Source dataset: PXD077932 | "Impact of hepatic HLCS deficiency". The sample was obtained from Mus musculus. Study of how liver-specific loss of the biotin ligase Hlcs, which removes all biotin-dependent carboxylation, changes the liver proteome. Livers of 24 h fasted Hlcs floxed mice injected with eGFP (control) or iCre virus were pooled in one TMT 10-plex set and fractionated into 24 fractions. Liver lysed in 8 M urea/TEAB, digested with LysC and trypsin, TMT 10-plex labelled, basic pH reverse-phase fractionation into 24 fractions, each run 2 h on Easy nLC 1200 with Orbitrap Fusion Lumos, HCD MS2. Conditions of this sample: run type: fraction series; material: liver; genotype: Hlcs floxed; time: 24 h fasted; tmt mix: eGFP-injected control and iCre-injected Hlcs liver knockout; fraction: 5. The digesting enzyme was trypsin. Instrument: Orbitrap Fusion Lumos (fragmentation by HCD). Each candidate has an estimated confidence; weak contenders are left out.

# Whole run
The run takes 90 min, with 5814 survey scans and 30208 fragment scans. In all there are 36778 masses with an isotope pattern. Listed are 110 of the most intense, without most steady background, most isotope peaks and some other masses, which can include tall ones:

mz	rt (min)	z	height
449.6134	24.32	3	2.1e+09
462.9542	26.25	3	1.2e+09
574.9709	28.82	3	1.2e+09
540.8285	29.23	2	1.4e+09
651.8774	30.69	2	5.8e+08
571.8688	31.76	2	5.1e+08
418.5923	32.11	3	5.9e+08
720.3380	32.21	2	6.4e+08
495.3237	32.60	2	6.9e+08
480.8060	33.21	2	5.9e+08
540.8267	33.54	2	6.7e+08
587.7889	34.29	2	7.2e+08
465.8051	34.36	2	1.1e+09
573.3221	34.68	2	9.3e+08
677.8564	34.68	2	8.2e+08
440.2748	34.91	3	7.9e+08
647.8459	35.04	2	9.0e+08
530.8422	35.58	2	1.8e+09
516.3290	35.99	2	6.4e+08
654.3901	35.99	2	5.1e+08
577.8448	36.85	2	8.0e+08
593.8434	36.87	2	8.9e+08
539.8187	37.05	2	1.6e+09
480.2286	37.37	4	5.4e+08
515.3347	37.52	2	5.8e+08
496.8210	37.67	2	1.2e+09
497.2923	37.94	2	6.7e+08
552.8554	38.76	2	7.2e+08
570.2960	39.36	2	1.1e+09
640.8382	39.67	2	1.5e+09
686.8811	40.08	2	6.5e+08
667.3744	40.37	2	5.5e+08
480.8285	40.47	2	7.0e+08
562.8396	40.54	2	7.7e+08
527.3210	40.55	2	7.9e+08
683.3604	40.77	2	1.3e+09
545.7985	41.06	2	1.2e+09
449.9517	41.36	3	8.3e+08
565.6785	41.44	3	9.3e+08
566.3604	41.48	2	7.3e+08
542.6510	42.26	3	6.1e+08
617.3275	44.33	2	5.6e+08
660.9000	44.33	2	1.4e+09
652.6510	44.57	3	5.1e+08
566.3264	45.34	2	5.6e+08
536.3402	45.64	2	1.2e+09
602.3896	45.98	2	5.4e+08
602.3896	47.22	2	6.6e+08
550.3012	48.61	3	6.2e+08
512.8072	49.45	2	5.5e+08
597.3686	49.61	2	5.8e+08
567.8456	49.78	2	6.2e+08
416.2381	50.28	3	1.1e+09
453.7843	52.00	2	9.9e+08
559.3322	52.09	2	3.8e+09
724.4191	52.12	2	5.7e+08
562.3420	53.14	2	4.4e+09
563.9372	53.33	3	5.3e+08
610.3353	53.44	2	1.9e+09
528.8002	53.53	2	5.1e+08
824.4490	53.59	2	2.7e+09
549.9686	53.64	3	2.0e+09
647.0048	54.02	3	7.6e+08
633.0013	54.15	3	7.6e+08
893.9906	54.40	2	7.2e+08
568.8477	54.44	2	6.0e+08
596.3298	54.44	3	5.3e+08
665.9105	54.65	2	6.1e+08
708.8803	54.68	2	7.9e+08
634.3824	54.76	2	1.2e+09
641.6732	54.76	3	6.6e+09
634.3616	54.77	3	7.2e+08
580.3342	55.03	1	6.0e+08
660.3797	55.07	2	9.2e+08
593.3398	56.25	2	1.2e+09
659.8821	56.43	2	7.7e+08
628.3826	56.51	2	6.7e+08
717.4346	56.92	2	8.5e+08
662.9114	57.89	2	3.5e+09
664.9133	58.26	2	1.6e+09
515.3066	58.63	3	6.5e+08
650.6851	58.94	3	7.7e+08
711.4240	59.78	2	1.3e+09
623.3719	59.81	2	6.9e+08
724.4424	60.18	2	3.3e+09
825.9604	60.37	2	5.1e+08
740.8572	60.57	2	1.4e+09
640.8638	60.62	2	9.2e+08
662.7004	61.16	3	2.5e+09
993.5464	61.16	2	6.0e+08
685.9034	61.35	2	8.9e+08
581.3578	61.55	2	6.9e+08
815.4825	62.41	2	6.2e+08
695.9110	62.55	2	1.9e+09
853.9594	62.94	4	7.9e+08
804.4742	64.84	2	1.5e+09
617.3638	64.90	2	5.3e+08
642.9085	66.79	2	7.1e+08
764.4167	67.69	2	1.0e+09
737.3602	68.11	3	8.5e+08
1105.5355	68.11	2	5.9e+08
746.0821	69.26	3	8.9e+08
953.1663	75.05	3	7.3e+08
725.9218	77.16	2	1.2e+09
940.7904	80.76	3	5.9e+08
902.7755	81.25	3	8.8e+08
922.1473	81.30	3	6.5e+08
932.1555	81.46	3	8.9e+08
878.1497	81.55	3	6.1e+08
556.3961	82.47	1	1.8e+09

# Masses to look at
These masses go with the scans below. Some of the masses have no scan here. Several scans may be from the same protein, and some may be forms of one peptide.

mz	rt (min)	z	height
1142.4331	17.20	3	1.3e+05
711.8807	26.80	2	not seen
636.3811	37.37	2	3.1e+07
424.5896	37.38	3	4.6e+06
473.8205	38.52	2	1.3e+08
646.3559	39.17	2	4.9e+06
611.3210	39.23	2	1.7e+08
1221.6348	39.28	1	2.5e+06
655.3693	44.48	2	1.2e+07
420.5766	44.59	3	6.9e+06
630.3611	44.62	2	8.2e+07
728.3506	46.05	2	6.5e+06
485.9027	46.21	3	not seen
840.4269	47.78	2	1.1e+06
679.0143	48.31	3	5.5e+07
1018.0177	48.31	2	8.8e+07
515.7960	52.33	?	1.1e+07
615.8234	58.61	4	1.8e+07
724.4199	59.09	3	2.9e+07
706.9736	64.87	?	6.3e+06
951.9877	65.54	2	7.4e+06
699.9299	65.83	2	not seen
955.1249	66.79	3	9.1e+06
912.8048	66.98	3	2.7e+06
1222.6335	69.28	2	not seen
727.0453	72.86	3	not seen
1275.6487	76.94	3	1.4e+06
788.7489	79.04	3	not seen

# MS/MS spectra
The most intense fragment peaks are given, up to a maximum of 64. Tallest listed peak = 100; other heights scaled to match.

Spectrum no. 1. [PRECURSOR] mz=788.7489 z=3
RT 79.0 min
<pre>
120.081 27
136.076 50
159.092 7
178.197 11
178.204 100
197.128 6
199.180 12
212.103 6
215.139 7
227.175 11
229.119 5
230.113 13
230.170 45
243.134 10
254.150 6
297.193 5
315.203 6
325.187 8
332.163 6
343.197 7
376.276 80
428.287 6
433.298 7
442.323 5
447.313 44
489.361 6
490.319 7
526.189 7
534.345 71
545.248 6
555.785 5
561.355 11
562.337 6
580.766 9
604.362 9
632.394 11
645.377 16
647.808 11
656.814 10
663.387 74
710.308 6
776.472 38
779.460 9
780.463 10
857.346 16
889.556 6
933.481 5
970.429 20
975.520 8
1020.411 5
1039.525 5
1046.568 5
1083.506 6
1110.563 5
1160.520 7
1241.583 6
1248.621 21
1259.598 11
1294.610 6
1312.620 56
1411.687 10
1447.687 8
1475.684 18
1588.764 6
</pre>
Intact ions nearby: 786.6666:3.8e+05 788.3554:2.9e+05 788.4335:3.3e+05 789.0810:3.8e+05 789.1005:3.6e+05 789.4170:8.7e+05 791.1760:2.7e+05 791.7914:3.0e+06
Peak annotations: 376.276 y1 | 663.387 y4 | 534.345 y3 | 1312.620 b13 | 136.076 Y immonium | 230.170 intact tag | 447.313 y2 | 776.472 y5 | 1248.621 b13-CH4SO | 1475.684 b14 | 645.377 y4-H2O | 230.113 b3 | 199.180 internal-LI-CO | 647.808 b13-H2O(2+) | 227.175 internal-LI | 1411.687 b14-CH4SO | 243.134 internal-LE | 656.814 b13(2+) | 975.520 b10-CH4SO | 325.187 b4-H2O | 1447.687 a14 | 215.139 internal-TL | 343.197 b4 | 197.128 internal-TL-H2O | 332.163 internal-IM[+15.9949]A | 889.556 y6 | 1294.610 b13-H2O | 212.103 b3-H2O | 315.203 a4 | 1588.764 b15 | 1110.563 b11 | 555.785 b11(2+) | 1046.568 b11-CH4SO | 1039.525 b10
Leading candidate: AGTLIM[+15.9949]ALHDASDYLLESAK[+229.1629] (prob. 0.98)
From: Ceramide synthase 2 (Cers2, Q924Z4)

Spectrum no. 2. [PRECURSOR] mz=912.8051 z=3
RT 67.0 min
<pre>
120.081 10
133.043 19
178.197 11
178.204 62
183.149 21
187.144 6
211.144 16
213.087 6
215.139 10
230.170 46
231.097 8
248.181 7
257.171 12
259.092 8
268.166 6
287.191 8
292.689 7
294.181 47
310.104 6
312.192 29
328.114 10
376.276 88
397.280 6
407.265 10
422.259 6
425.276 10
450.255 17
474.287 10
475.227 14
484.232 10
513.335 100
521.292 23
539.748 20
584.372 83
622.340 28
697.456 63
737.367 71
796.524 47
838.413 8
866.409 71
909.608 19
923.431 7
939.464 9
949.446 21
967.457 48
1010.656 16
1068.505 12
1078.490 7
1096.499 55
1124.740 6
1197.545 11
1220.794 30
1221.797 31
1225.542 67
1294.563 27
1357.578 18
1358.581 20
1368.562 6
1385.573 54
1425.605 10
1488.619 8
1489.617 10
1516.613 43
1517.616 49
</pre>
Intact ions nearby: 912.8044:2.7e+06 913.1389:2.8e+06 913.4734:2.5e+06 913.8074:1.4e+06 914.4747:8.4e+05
Peak annotations: 513.335 y2 | 376.276 y1 | 584.372 y3 | 737.367 b5 | 866.409 b6 | 1225.542 b9 | 697.456 y4 | 1096.499 b8 | 1385.573 b10 | 1517.616 b11+i | 967.457 b7 | 796.524 y5 | 294.181 internal-PLT-H2O | 230.170 intact tag | 1516.613 b11 | 1221.797 y9+i | 1220.794 y9 | 312.192 internal-PLT | 622.340 b4 | 521.292 b3 | 949.446 b7-H2O | 183.149 internal-PL-CO | 1358.581 a10+i | 133.043 C(cam) immonium | 909.608 y6 | 1357.578 a10 | 450.255 b2 | 211.144 internal-PL | 1010.656 y7 | 1068.505 a8 | 257.171 y2(2+) | 1197.545 a9 | 425.276 internal-PLTI | 1489.617 a11+i | 215.139 internal-LT | 939.464 a7 | 1488.619 a11 | 838.413 a6 | 287.191 b1 | 231.097 internal-ET | 259.092 internal-EE | 292.689 y3(2+) | 1078.490 b8-H2O | 397.280 internal-IVLA | 422.259 a2 | 187.144 internal-LT-CO | 213.087 internal-ET-H2O
Leading candidate: [+229.1629]-GYATDETEEC[+57.0215]MPLTIVLAHK[+229.1629] (prob. 0.99)
From: S-adenosylmethionine synthase isoform type-1 (Mat1a, Q91X83) (or a close relative)

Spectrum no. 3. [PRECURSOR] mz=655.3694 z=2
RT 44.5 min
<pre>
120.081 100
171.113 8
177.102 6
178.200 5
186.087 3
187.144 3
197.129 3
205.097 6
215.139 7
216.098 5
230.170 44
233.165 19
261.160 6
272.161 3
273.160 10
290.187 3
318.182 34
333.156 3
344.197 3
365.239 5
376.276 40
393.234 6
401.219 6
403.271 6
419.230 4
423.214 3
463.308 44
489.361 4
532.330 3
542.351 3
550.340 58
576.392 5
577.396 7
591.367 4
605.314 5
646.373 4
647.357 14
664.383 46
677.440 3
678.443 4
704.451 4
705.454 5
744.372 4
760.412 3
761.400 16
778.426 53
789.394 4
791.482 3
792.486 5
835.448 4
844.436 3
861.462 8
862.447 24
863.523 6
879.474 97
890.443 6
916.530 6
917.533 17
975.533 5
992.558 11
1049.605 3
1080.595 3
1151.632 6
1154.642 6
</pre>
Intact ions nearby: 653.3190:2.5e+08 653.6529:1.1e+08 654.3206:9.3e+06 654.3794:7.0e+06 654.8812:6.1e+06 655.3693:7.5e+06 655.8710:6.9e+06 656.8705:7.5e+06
Peak annotations: 120.081 F immonium | 879.474 y6 | 550.340 y3 | 778.426 y5 | 664.383 y4 | 463.308 y2 | 230.170 intact tag | 376.276 y1 | 318.182 b3 | 862.447 y6-NH3 | 233.165 internal-FI-CO | 761.400 y5-NH3 | 647.357 y4-NH3 | 992.558 y7 | 171.113 b2 | 861.462 y6-H2O | 215.139 internal-IT | 261.160 internal-FI | 205.097 internal-GF | 177.102 internal-GF-CO | 975.533 y7-NH3 | 216.098 internal-TN | 646.373 y4-H2O | 419.230 internal-GFIT | 290.187 a3 | 532.330 y3-H2O | 197.129 internal-IT-H2O | 187.144 internal-IT-CO
Leading candidate: LGFITNNSSK[+229.1629] (prob. 0.99)
From: Glycerol-3-phosphate phosphatase (Pgp, Q8CHP8)

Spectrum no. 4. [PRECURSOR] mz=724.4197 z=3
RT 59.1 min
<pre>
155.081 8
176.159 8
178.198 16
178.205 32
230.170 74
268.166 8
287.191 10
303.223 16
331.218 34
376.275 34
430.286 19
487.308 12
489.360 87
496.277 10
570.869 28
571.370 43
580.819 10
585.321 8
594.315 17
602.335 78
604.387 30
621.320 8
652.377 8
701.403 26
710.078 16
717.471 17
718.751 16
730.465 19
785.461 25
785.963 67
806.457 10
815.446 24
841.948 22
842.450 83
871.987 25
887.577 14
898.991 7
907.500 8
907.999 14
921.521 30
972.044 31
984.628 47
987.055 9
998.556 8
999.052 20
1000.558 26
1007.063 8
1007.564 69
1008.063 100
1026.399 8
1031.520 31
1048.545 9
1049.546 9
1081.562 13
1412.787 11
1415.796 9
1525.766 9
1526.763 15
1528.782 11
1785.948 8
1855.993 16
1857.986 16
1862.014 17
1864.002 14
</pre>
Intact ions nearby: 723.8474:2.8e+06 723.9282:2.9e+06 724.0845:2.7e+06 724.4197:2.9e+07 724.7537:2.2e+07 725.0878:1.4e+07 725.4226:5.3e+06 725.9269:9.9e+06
Peak annotations: 489.360 y2 | 602.335 b4 | 230.170 intact tag | 984.628 y7 | 376.275 y1 | 331.218 b1 | 1031.520 b8 | 604.387 y3 | 570.869 y8(2+) | 701.403 b5 | 785.461 y12(2+) | 815.446 b6 | 841.948 b14(2+) | 430.286 b2 | 594.315 b9(2+) | 717.471 y4 | 303.223 a1 | 887.577 y6 | 487.308 b3 | 496.277 internal-PGLLD | 268.166 internal-PGL
Leading candidate: [+229.1629]-TVGDVNTDRPGLLDLK[+229.1629] (prob. 0.99)
From: Acyl-CoA-binding protein (Dbi, P31786)

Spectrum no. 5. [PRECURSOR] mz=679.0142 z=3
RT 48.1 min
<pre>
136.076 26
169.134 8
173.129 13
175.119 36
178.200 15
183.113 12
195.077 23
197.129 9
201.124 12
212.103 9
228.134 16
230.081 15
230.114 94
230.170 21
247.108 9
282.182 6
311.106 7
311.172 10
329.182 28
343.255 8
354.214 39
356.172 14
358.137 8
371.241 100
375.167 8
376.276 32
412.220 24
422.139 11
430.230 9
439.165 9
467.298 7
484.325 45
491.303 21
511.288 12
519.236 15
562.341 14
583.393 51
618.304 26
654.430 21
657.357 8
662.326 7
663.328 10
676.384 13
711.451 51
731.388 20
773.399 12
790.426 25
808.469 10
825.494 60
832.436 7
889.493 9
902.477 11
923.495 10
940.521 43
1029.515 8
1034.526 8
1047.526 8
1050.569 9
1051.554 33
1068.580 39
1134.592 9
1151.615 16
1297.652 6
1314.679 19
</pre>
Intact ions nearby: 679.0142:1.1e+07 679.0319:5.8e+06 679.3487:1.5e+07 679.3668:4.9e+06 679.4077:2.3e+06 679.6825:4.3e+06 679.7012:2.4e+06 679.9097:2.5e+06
Peak annotations: 371.241 y3 | 230.114 b2 | 825.494 y8 | 711.451 y7 | 583.393 y5 | 484.325 y4 | 940.521 y9 | 354.214 y3-NH3 | 1068.580 y10 | 175.119 y1 | 1051.554 y10-NH3 | 329.182 b3 | 136.076 Y immonium | 412.220 b4-H2O | 654.430 y6 | 1314.679 y12-CH4SO | 228.134 internal-QV | 1151.615 y11-CH4SO | 173.129 internal-VT-CO | 511.288 b5-H2O | 183.113 internal-VT-H2O | 201.124 internal-VT | 311.172 b3-H2O | 923.495 y9-NH3 | 808.469 y8-NH3 | 212.103 b2-H2O | 1050.569 y10-H2O | 430.230 b4 | 197.129 internal-PV | 439.165 internal-QYM[+15.9949] | 358.137 internal-QDN | 169.134 internal-PV-CO | 657.357 b6 | 311.106 internal-YM[+15.9949] | 467.298 y4-NH3
Leading candidate: TQVTVQYM[+15.9949]QDNGAVIPVR (prob. 0.99)
From: S-adenosylmethionine synthase isoform type-1 (Mat1a, Q91X83)

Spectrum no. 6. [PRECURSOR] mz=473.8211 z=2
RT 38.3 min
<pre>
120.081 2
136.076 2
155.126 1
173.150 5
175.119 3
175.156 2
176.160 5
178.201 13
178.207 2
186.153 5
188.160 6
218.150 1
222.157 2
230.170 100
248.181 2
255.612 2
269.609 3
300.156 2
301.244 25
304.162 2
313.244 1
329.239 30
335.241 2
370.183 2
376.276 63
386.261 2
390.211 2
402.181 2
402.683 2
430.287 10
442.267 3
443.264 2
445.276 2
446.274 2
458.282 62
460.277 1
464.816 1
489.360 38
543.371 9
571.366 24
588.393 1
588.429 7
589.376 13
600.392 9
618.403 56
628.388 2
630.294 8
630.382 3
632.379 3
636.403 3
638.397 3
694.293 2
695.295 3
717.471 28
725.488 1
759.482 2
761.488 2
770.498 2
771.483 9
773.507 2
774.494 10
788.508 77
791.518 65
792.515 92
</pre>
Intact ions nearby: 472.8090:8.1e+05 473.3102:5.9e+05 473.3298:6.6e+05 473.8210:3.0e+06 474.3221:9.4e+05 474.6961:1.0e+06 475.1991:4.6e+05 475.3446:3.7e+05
Peak annotations: no assignments
Leading candidate: unknown

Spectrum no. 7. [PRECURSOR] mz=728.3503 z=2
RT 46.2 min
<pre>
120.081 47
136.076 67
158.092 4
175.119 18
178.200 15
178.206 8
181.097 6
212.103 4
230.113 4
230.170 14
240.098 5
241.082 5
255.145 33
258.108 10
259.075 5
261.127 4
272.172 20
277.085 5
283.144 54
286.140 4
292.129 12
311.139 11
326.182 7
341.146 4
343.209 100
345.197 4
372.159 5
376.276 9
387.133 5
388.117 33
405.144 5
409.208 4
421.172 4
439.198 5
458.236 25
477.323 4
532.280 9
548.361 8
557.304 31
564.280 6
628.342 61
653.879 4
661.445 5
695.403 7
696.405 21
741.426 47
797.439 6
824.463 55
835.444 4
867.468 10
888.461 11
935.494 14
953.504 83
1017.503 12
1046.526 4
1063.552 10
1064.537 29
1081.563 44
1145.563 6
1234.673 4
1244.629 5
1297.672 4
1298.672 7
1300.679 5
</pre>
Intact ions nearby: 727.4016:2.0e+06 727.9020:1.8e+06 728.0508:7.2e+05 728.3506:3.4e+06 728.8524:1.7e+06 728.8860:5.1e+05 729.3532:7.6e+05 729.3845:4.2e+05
Peak annotations: 343.209 y3 | 953.504 y9-CH4SO | 136.076 Y immonium | 628.342 y6 | 824.463 y8-CH4SO | 283.144 a2 | 120.081 F immonium | 741.426 y7 | 1081.563 y10-CH4SO | 255.145 y2-NH3 | 557.304 y5 | 458.236 y4 | 272.172 y2 | 175.119 y1 | 1017.503 y9 | 292.129 internal-YQ | 888.461 y8 | 311.139 b2 | 258.108 internal-QE | 326.182 y3-NH3 | 1145.563 y10 | 564.280 y10-H2O(2+) | 240.098 internal-QE-H2O | 439.198 b3 | 405.144 internal-QEM[+15.9949] | 387.133 internal-QEM[+15.9949]-H2O | 259.075 internal-EM[+15.9949]-H2O | 1244.629 y11-CH4SO | 277.085 internal-EM[+15.9949] | 230.113 internal-QE-CO | 286.140 internal-AVD | 158.092 y1-NH3 | 421.172 internal-YQE | 261.127 internal-M[+15.9949]L
Leading candidate: FYQEM[+15.9949]LAVDAPR (prob. 0.99)
From: Insulin-degrading enzyme (Ide, Q9JHR7)

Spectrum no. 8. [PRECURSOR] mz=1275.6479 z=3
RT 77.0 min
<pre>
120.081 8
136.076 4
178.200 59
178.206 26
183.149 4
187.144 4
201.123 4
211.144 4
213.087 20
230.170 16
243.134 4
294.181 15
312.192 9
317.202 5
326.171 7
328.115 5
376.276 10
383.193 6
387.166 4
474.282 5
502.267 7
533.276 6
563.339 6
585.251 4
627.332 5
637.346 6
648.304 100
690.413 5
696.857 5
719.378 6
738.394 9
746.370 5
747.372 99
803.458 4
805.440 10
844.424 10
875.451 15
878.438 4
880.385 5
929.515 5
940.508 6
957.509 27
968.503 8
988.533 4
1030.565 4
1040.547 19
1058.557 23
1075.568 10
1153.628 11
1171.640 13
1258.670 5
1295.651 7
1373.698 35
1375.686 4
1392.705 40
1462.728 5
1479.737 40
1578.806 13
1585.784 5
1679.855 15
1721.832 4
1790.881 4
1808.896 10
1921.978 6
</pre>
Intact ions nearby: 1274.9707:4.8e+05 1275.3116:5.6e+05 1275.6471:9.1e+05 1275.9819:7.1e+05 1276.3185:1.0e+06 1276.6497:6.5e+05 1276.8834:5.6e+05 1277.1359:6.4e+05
Peak annotations: 648.304 b4 | 747.372 b5 | 1479.737 y12 | 1392.705 y11 | 1373.698 b11 | 957.509 b7 | 1058.557 b8 | 213.087 internal-DP | 1040.547 b8-H2O | 230.170 intact tag | 1679.855 y14 | 875.451 y6 | 294.181 internal-PLT-H2O | 1578.806 y13 | 1171.640 b9 | 1153.628 b9-H2O | 1075.568 y8 | 844.424 b6 | 1808.896 y15 | 312.192 internal-PLT | 738.394 y5 | 120.081 F immonium | 1295.651 y10 | 326.171 internal-PDL | 719.378 a5 | 637.346 y4 | 1921.978 y16 | 533.276 b3 | 383.193 internal-PDLG | 1258.670 b10 | 627.332 internal-PLTISD | 317.202 b1 | 696.857 y11(2+) | 929.515 a7 | 474.282 y3 | 328.115 internal-DPD | 1585.784 b13 | 1030.565 a8 | 211.144 internal-PL | 1375.686 y11-NH3 | 183.149 internal-PL-CO | 1790.881 y15-H2O | 988.533 y7 | 201.123 internal-IS | 136.076 Y immonium | 243.134 internal-LE
Leading candidate: [+229.1629]-SSEDVPLTISDPDLGFLETVSPGYSIHTYLWR via the M+1 peak (prob. 0.99)
From: Lysosomal acid glucosylceramidase (Gba1, P17439)

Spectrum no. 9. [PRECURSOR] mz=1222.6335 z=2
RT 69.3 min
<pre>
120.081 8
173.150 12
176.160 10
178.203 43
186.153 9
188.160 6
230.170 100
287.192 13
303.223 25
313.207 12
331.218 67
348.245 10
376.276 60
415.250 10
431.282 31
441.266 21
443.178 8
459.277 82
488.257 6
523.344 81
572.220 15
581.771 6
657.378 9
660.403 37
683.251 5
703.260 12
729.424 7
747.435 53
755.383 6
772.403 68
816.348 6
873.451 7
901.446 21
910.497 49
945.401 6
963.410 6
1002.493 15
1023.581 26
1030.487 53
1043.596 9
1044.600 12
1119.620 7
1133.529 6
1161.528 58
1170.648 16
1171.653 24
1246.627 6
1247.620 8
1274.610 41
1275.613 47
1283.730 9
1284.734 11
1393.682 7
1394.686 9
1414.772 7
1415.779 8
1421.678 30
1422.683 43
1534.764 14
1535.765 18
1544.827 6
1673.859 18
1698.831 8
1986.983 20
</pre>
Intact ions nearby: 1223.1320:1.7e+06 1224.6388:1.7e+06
Peak annotations: 230.170 intact tag | 459.277 b2 | 523.344 y2 | 772.403 b5 | 331.218 b1 | 376.276 y1 | 1161.528 b8 | 1030.487 b7 | 747.435 y4 | 910.497 y5 | 1275.613 b9+i | 1422.683 b10+i | 1274.610 b9 | 660.403 y3 | 431.282 a2 | 1421.678 b10 | 1023.581 y6 | 303.223 a1 | 441.266 b2-H2O | 901.446 b6 | 1535.765 b11+i | 1170.648 y7 | 572.220 internal-PTDEE | 1002.493 a7 | 1534.764 b11 | 703.260 internal-PTDEEM | 1284.734 y8+i | 1394.686 a10+i | 1283.730 y8 | 657.378 b4 | 1415.779 y9+i | 120.081 F immonium | 443.178 internal-PTDE | 729.424 y4-H2O | 1414.772 y9 | 1393.682 a10 | 873.451 a6 | 1133.529 a8 | 755.383 b5-NH3
Leading candidate: [+229.1629]-TQPTDEEMLFIYSHFK[+229.1629] (prob. 0.99)
From: Acyl-CoA-binding protein (Dbi, P31786)

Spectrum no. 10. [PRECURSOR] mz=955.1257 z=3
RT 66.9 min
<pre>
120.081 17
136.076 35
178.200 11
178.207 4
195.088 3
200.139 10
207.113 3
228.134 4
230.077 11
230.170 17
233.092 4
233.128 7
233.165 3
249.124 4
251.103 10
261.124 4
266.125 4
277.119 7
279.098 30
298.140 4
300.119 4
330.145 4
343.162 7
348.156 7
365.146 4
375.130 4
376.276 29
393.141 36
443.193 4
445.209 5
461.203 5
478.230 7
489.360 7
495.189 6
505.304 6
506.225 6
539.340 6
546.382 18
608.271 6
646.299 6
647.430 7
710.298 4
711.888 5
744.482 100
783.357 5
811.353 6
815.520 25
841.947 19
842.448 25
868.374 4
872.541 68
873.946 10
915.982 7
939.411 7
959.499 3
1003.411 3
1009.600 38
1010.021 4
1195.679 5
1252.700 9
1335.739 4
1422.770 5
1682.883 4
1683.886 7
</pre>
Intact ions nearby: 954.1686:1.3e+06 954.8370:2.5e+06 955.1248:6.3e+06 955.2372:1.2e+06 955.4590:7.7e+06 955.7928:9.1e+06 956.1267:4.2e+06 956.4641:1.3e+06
Peak annotations: 744.482 y5 | 872.541 y7 | 1009.600 y8 | 393.141 b3 | 136.076 Y immonium | 279.098 b2 | 376.276 y1 | 815.520 y6 | 842.448 y14-CH4SO(2+)+i | 841.947 y14-CH4SO(2+) | 546.382 y3 | 120.081 F immonium | 230.170 intact tag | 230.077 internal-DN | 873.946 y14(2+) | 251.103 a2 | 200.139 internal-NL-CO | 1252.700 y10 | 277.119 internal-FE | 478.230 a4 | 1683.886 y14-CH4SO+i | 343.162 internal-DNL | 647.430 y4 | 233.128 internal-PY-CO | 348.156 internal-PYS | 489.360 y2 | 495.189 internal-PYSM[+15.9949] | 506.225 b4 | 505.304 y8(2+) | 1422.770 y12-CH4SO | 1195.679 y9 | 1335.739 y11-CH4SO | 1682.883 y14-CH4SO | 228.134 internal-NL | 365.146 a3 | 249.124 internal-FE-CO | 261.124 internal-PY | 375.130 b3-H2O | 266.125 internal-HGA | 330.145 internal-PYS-H2O | 195.088 internal-HG
Leading candidate: YDNLFETSFPYSM[+15.9949]GWHGAPTGLK[+229.1629] (prob. 0.95)
From: Galactose-1-phosphate uridylyltransferase (Galt, Q03249)

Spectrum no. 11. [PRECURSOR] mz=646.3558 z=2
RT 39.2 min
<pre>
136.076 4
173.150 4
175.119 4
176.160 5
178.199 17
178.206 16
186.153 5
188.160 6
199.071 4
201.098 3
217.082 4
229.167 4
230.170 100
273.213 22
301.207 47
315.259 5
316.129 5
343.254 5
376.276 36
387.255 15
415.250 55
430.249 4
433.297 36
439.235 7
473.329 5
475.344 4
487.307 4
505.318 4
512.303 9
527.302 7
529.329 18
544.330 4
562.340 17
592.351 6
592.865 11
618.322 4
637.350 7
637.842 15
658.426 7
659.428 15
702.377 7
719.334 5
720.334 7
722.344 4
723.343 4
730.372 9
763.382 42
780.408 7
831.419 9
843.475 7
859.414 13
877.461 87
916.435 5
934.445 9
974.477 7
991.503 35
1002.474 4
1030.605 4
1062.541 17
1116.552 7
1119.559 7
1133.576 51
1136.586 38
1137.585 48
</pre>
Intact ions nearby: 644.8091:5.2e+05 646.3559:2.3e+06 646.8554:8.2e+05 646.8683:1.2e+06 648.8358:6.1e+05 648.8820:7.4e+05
Peak annotations: 230.170 intact tag | 877.461 y5 | 415.250 b2 | 301.207 b1 | 763.382 y4-NH3 | 433.297 y2 | 376.276 y1 | 991.503 y6 | 273.213 a1 | 562.340 y3 | 387.255 a2 | 637.842 precursor-NH3(2+) | 859.414 b5 | 730.372 b4 | 831.419 a5 | 512.303 b3 | 974.477 y6-NH3 | 439.235 y5(2+) | 780.408 y4 | 637.350 precursor-H2O(2+) | 702.377 a4 | 916.435 b6 | 316.129 internal-PW[+31.9898] | 544.330 y3-H2O
Leading candidate: [+229.1629]-ANPW[+31.9898]EGK[+229.1629] (prob. 0.90)
From: Aflatoxin B1 aldehyde reductase member 2 (Akr7a2, Q8CG76)

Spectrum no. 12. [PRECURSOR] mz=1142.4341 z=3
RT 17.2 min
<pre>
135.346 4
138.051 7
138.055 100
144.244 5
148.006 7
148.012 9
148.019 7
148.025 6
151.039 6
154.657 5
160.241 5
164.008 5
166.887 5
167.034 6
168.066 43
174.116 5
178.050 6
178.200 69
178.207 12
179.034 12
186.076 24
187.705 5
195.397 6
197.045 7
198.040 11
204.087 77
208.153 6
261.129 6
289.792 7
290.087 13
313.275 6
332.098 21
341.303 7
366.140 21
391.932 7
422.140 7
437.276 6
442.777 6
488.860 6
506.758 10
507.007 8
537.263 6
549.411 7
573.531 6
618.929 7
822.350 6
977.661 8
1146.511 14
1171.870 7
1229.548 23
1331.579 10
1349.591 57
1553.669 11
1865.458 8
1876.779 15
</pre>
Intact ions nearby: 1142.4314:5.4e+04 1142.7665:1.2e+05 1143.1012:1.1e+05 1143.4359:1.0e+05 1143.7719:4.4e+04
Peak annotations: no assignments
Leading candidate: unidentified

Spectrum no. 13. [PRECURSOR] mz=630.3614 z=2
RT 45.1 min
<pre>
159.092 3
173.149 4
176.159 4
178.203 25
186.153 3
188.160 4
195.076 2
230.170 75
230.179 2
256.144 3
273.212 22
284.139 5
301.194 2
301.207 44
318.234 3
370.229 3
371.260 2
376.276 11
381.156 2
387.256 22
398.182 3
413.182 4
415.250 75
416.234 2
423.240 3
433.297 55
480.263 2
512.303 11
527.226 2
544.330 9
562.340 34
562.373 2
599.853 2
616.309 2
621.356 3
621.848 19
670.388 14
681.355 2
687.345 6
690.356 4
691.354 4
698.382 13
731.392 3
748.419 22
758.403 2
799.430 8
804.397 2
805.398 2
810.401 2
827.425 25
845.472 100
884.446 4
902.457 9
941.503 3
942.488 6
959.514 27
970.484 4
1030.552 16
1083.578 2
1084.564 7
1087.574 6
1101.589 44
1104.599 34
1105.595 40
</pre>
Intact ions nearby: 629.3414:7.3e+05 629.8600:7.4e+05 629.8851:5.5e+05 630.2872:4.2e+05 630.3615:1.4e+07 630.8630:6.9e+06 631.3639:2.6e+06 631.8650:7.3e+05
Against scan 11, the neutral mass is about 31.99 Da lighter. The peaks in common include scan 11's b1, b2, b3, y1, y2 and y3. Moved by the same mass: that scan's b4 to 698.382, b5 to 827.425, b6 to 884.446, y4 to 748.419, y5 to 845.472.
Peak annotations: 845.472 y5 | 415.250 b2 | 230.170 intact tag | 433.297 y2 | 301.207 b1 | 562.340 y3 | 959.514 y6 | 827.425 b5 | 387.256 a2 | 748.419 y4 | 273.212 a1 | 621.848 precursor-NH3(2+) | 670.388 a4 | 698.382 b4 | 376.276 y1 | 512.303 b3 | 544.330 y3-H2O | 799.430 a5 | 942.488 y6-NH3 | 284.139 internal-PW | 884.446 b6 | 413.182 internal-PWE | 159.092 W immonium | 256.144 internal-PW-CO | 731.392 y4-NH3 | 423.240 y5(2+) | 621.356 precursor-H2O(2+) | 941.503 y6-H2O | 398.182 internal-NPW | 681.355 b4-NH3 | 527.226 internal-NPWE | 480.263 y6(2+) | 810.401 b5-NH3
Leading candidate: [+229.1629]-ANPWEGK[+229.1629] (prob. 0.99)
From: Aflatoxin B1 aldehyde reductase member 2 (Akr7a2, Q8CG76)

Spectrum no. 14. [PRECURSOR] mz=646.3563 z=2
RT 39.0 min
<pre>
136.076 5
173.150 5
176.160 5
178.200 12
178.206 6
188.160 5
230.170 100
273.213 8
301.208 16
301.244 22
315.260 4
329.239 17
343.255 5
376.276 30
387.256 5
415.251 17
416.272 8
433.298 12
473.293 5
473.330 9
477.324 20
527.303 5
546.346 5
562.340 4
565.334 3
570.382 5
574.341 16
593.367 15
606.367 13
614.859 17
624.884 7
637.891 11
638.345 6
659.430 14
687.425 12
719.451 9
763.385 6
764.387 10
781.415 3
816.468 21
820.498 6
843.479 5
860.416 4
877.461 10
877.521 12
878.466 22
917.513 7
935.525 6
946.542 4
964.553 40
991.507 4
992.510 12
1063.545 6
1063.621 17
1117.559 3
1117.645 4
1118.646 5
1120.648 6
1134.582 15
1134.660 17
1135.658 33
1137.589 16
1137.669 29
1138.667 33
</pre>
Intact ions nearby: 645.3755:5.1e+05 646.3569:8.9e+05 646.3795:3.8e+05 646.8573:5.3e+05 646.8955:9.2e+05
Peak annotations: 230.170 intact tag | 376.276 y1 | 415.251 b2 | 301.208 b1 | 433.298 y2 | 877.461 y5 | 416.272 y2-NH3 | 273.213 a1 | 763.385 y4-NH3 | 387.256 a2 | 562.340 y3 | 991.507 y6
Leading candidate: [+229.1629]-ANPW[+31.9898]EGK[+229.1629] (prob. 0.40); none of these (prob. 0.60)
From: Aflatoxin B1 aldehyde reductase member 2 (Akr7a2, Q8CG76), if the peptide is right

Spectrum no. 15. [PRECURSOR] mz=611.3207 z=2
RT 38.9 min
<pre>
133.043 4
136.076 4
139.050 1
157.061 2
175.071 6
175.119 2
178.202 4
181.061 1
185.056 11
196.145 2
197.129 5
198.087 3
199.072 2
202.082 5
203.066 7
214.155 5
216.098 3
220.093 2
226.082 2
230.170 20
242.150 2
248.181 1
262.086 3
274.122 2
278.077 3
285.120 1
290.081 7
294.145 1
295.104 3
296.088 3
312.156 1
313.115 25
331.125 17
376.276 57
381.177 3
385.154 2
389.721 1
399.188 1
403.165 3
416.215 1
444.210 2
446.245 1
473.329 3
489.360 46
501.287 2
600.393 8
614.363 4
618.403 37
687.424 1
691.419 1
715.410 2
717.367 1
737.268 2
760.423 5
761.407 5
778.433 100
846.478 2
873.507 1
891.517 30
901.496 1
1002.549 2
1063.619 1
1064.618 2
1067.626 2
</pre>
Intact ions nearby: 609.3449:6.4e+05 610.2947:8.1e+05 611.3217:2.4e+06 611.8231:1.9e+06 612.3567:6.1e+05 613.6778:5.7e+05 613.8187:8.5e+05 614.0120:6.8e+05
Peak annotations: 778.433 y4 | 376.276 y1 | 489.360 y2 | 618.403 y3 | 891.517 y5 | 313.115 b3-H2O | 230.170 intact tag | 331.125 b3 | 185.056 b2-H2O | 600.393 y3-H2O | 203.066 b2 | 290.081 internal-C[+57.0215]E | 175.071 a2 | 214.155 internal-QI-CO | 760.423 y4-H2O | 761.407 y4-NH3 | 133.043 C(cam) immonium | 198.087 internal-SQ-H2O | 216.098 internal-SQ | 262.086 internal-C[+57.0215]E-CO | 403.165 internal-IC[+57.0215]E | 444.210 b4 | 274.122 internal-IC[+57.0215] | 385.154 internal-IC[+57.0215]E-H2O | 501.287 y6-H2O(2+) | 1002.549 y6-NH3 | 242.150 internal-QI | 389.721 y4(2+) | 416.215 a4 | 873.507 y5-H2O
Leading candidate: DSQIC[+57.0215]ELK[+229.1629] (prob. 0.99)
From: Mesencephalic astrocyte-derived neurotrophic factor (Manf, Q9CXI5) (or a close relative)

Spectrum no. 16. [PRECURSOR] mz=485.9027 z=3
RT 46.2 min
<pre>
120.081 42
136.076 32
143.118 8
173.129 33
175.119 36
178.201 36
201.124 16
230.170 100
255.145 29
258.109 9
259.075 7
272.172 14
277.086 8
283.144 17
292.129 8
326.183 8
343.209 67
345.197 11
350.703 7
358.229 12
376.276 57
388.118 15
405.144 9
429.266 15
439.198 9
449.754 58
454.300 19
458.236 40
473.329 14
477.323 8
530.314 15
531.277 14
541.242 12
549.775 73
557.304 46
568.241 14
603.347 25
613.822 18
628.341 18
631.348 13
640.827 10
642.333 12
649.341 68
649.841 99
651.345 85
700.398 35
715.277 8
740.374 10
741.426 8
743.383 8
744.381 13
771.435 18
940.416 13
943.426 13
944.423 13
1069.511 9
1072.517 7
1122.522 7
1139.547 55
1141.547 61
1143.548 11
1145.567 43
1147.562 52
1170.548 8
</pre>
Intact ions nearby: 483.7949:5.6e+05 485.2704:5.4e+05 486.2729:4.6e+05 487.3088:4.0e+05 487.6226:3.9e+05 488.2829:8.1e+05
The same neutral mass as scan 7, in a different charge state and at about the same time. Shared peaks include scan 7's y1, y2, y3, y4, y5, y6, y7 and y10.
Peak annotations: 343.209 y3 | 557.304 y5 | 1145.567 y10 | 120.081 F immonium | 458.236 y4 | 175.119 y1 | 136.076 Y immonium | 255.145 y2-NH3 | 628.341 y6 | 283.144 a2 | 272.172 y2 | 568.241 b4 | 439.198 b3 | 405.144 internal-QEM[+15.9949] | 326.183 y3-NH3 | 741.426 y7 | 715.277 b5
Leading candidate: FYQEM[+15.9949]LAVDAPR (prob. 0.99)
From: Insulin-degrading enzyme (Ide, Q9JHR7)

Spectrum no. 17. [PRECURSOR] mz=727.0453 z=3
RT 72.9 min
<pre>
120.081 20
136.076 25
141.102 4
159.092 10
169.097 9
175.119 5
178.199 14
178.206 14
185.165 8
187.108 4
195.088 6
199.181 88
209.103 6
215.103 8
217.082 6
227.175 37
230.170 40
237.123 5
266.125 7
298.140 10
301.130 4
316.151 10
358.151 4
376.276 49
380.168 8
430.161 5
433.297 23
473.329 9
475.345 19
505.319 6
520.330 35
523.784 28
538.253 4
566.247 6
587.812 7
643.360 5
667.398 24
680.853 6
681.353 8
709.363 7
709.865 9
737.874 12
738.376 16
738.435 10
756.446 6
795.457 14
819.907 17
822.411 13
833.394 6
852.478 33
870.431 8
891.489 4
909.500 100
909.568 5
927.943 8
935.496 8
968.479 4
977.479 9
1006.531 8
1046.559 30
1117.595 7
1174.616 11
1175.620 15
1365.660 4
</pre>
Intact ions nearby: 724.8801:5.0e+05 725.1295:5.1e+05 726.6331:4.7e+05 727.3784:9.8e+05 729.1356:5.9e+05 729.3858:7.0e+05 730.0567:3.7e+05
Peak annotations: 909.500 y8 | 199.181 a2 | 376.276 y1 | 230.170 intact tag | 227.175 b2 | 520.330 y3 | 852.478 y7 | 1046.559 y9 | 523.784 y9(2+) | 136.076 Y immonium | 667.398 y4 | 433.297 y2 | 120.081 F immonium | 738.376 y14(2+)+i | 1175.620 y11+i | 795.457 y6 | 737.874 y14(2+) | 1174.616 y11 | 316.151 internal-VDT | 738.435 y5 | 159.092 W immonium | 298.140 internal-VDT-H2O | 709.865 y13(2+)+i | 215.103 internal-VD | 681.353 y12(2+)+i | 1117.595 y10 | 587.812 y11(2+) | 266.125 internal-GAH | 709.363 y13(2+) | 217.082 internal-DT | 209.103 internal-AH | 680.853 y12(2+) | 195.088 internal-HG | 358.151 internal-GGWG | 187.108 internal-VD-CO | 891.489 y8-H2O | 301.130 internal-GGW
Leading candidate: IIVDTYGGWGAHGGGAFSGK[+229.1629] (prob. 0.99)
From: S-adenosylmethionine synthase isoform type-1 (Mat1a, Q91X83) (or a close relative)

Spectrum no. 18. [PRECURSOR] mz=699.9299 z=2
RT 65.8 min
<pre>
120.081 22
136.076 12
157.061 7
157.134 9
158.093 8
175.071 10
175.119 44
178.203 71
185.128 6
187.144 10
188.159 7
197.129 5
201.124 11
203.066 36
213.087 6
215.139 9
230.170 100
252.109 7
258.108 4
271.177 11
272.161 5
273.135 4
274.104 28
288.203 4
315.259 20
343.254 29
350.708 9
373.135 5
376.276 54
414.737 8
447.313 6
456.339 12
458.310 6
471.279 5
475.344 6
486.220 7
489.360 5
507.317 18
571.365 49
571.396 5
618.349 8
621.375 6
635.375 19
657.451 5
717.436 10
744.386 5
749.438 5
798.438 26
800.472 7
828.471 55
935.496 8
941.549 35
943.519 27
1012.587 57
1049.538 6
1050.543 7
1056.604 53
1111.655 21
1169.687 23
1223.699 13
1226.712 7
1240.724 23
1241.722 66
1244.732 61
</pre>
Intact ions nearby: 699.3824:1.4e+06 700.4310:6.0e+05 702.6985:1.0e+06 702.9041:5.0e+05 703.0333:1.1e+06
Peak annotations: 230.170 intact tag | 1012.587 b7 | 828.471 b5 | 1056.604 y9 | 571.365 b3 | 175.119 y1 | 941.549 b6 | 343.254 b1 | 943.519 y8 | 1111.655 b8 | 315.259 a1 | 456.339 b2 | 271.177 y2-NH3 | 158.093 y1-NH3 | 486.220 internal-LDEQ | 800.472 a5 | 458.310 y4 | 571.396 y5 | 373.135 internal-DEQ | 288.203 y2
Leading candidate: [+229.1629]-LLDEQLAVLR (prob. 0.99)
From: Huntingtin-interacting protein 1-related protein (Hip1r, Q9JKY5)

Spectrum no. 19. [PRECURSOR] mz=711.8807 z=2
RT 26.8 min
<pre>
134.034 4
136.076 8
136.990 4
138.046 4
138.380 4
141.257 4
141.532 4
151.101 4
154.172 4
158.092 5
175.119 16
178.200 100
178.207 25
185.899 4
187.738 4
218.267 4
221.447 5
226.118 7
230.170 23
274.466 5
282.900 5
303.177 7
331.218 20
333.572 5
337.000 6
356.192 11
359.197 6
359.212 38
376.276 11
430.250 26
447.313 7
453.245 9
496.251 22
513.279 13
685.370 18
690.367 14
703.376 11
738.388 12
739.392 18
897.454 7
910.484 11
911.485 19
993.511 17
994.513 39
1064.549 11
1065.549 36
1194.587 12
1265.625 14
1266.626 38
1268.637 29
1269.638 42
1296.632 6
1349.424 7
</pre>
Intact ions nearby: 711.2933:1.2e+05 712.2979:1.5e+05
Peak annotations: 359.212 b1 | 430.250 b2 | 230.170 intact tag | 496.251 y5-NH3 | 331.218 a1 | 685.370 b5 | 993.511 y10 | 175.119 y1 | 513.279 y5 | 738.388 y7 | 910.484 b7 | 1064.549 y11 | 226.118 internal-APG | 158.092 y1-NH3
Leading candidate: [+229.1629]-EAPGTPQPPGSR (prob. 0.90)
From: NHS-like protein 3 (Nhsl3, A2A7S8)

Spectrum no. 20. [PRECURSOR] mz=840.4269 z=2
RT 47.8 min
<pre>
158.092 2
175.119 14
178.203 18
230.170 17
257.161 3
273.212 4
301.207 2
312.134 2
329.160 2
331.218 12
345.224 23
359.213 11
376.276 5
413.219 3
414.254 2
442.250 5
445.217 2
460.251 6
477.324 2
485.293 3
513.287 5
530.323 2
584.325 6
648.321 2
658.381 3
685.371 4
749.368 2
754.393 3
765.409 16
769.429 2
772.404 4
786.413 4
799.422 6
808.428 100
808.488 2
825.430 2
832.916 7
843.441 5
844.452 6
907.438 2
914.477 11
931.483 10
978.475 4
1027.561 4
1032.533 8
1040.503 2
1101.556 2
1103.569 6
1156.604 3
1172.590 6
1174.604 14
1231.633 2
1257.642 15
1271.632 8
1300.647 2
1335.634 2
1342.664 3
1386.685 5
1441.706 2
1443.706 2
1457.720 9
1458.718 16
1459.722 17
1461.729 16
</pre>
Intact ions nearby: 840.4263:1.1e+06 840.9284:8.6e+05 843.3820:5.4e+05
Peak annotations: 808.428 precursor-CH4SO(2+) | 345.224 y3 | 230.170 intact tag | 1257.642 y13-CH4SO | 1174.604 y12 | 175.119 y1 | 331.218 a1 | 359.213 b1 | 914.477 b8-CH4SO | 931.483 y9 | 1271.632 b11-CH4SO | 1032.533 y10 | 1103.569 y11 | 460.251 y4 | 584.325 b4-CH4SO | 844.452 y8 | 843.441 b7-CH4SO | 442.250 b2-CH4SO | 513.287 b3-CH4SO | 1027.561 b9-CH4SO | 772.404 b6-CH4SO | 685.371 b5-CH4SO | 978.475 b8 | 1156.604 y12-H2O | 257.161 y2-NH3 | 1342.664 b12-CH4SO | 907.438 b7 | 648.321 b4 | 749.368 b5 | 158.092 y1-NH3 | 1335.634 b11
Leading candidate: [+229.1629]-EM[+15.9949]AATSAAIEDAVR (prob. 0.99)
From: Huntingtin-interacting protein 1-related protein (Hip1r, Q9JKY5)

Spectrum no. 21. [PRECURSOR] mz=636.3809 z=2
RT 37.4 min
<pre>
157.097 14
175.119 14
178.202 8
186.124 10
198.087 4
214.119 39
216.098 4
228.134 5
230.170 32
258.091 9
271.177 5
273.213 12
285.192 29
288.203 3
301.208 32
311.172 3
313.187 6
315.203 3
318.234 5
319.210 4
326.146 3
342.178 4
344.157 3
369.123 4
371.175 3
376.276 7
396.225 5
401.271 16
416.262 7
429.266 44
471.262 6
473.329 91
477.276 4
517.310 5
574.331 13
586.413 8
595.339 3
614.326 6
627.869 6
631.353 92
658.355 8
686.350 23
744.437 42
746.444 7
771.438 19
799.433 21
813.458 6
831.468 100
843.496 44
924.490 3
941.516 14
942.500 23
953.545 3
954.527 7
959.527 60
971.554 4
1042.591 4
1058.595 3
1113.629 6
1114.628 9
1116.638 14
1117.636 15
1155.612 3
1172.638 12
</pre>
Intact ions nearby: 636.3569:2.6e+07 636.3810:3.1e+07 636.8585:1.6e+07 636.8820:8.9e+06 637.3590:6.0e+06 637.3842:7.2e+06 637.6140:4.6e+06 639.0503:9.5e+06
Peak annotations: 473.329 y2 | 429.266 b2 | 843.496 y5 | 230.170 intact tag | 301.208 b1 | 686.350 b4 | 799.433 b5 | 771.438 a5 | 401.271 a2 | 273.213 a1 | 586.413 y3 | 658.355 a4 | 376.276 y1 | 954.527 y6-NH3 | 746.444 y4 | 627.869 precursor-NH3(2+) | 971.554 y6 | 371.175 internal-PC[+57.0215]I
Leading candidate: [+229.1629]-AQPC[+57.0215]IPK[+229.1629] (prob. 0.99)
From: Lysosomal acid glucosylceramidase (Gba1, P17439)

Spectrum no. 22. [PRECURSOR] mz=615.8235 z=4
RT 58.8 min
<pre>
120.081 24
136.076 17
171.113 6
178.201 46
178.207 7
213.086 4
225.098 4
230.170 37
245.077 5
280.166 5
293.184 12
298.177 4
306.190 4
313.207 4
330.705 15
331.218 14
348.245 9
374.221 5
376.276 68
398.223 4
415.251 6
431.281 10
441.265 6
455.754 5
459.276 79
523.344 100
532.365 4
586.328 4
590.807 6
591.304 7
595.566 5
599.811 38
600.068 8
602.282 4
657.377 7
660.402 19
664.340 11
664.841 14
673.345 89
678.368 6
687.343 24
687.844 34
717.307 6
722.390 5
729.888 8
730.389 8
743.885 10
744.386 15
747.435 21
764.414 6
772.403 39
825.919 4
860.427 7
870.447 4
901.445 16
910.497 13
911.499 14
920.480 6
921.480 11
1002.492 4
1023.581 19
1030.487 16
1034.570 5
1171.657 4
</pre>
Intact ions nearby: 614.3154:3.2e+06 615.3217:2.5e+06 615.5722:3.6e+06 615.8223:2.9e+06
Compared with scan 9, this peptide measures about 16.01 Da heavier. Shared peaks include that scan's b6, b7, y1, y2, y3, y4, y5 and y6.
Peak annotations: 523.344 y2 | 459.276 b2 | 376.276 y1 | 772.403 b5 | 230.170 intact tag | 120.081 F immonium | 747.435 y4 | 1023.581 y6 | 660.402 y3 | 136.076 Y immonium | 901.445 b6 | 1030.487 b7 | 330.705 y3(2+) | 911.499 y5+i | 331.218 b1 | 910.497 y5 | 431.281 a2 | 657.377 b4 | 441.265 b2-H2O | 374.221 y4(2+) | 455.754 y5(2+) | 245.077 internal-DE | 225.098 internal-SH | 1002.492 a7
Leading candidate: [+229.1629]-TQPTDEEM[+15.9949]LFIYSHFK[+229.1629] (prob. 0.90)
From: Acyl-CoA-binding protein (Dbi, P31786)

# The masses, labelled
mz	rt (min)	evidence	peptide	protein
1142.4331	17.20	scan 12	unlabelled	-
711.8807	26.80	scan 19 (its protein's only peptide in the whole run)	[+229.1629]-EAPGTPQPPGSR	Nhsl3 (rests on one peptide)
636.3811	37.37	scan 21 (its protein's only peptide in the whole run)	[+229.1629]-AQPC[+57.0215]IPK[+229.1629]	Gba1 (rests on one peptide)
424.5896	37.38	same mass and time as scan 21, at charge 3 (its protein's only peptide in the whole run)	[+229.1629]-AQPC[+57.0215]IPK[+229.1629]	Gba1 (rests on one peptide)
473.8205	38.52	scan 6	unlabelled	-
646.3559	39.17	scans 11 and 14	[+229.1629]-ANPW[+31.9898]EGK[+229.1629]	Akr7a2
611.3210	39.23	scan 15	DSQIC[+57.0215]ELK[+229.1629]	Manf (or a close relative)
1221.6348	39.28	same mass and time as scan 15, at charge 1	DSQIC[+57.0215]ELK[+229.1629]	Manf (or a close relative)
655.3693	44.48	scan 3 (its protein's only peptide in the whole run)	LGFITNNSSK[+229.1629]	Pgp (rests on one peptide)
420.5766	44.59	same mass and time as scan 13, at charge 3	[+229.1629]-ANPWEGK[+229.1629]	Akr7a2
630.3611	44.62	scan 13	[+229.1629]-ANPWEGK[+229.1629]	Akr7a2
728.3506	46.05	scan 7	FYQEM[+15.9949]LAVDAPR	Ide
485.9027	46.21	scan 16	FYQEM[+15.9949]LAVDAPR	Ide
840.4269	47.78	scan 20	[+229.1629]-EM[+15.9949]AATSAAIEDAVR	Hip1r
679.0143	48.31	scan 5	TQVTVQYM[+15.9949]QDNGAVIPVR	Mat1a
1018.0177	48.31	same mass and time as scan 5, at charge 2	TQVTVQYM[+15.9949]QDNGAVIPVR	Mat1a
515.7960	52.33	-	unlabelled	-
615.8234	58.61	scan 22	[+229.1629]-TQPTDEEM[+15.9949]LFIYSHFK[+229.1629]	Dbi
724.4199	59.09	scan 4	[+229.1629]-TVGDVNTDRPGLLDLK[+229.1629]	Dbi
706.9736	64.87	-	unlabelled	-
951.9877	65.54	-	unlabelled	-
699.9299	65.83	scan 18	[+229.1629]-LLDEQLAVLR	Hip1r
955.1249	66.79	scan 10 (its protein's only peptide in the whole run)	YDNLFETSFPYSM[+15.9949]GWHGAPTGLK[+229.1629]	Galt (rests on one peptide)
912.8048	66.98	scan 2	[+229.1629]-GYATDETEEC[+57.0215]MPLTIVLAHK[+229.1629]	Mat1a (or a close relative)
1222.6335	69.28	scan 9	[+229.1629]-TQPTDEEMLFIYSHFK[+229.1629]	Dbi
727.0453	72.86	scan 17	IIVDTYGGWGAHGGGAFSGK[+229.1629]	Mat1a (or a close relative)
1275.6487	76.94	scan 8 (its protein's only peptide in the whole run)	[+229.1629]-SSEDVPLTISDPDLGFLETVSPGYSIHTYLWR via the M+1 peak	Gba1 (rests on one peptide)
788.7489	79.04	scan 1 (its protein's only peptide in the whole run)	AGTLIM[+15.9949]ALHDASDYLLESAK[+229.1629]	Cers2 (rests on one peptide)

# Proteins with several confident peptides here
- Scans 2, 5 and 17: 3 peptides of S-adenosylmethionine synthase isoform type-1 (Mat1a, Q91X83). These scans cover residues 141-160, 183-200 and 267-286 of its 396 residues. 2 of the peptides could also come from a close relative.
- Scans 4, 9 and 22: 2 peptides of Acyl-CoA-binding protein (Dbi, P31786). These scans cover residues 18-33 and 36-51 of its 87 residues.
- Scans 8 and 21: 2 peptides of Lysosomal acid glucosylceramidase (Gba1, P17439). These scans cover residues 20-26 and 482-513 of its 515 residues.
- Scans 18 and 20: 2 peptides of Huntingtin-interacting protein 1-related protein (Hip1r, Q9JKY5). These scans cover residues 616-625 and 786-799 of its 1068 residues.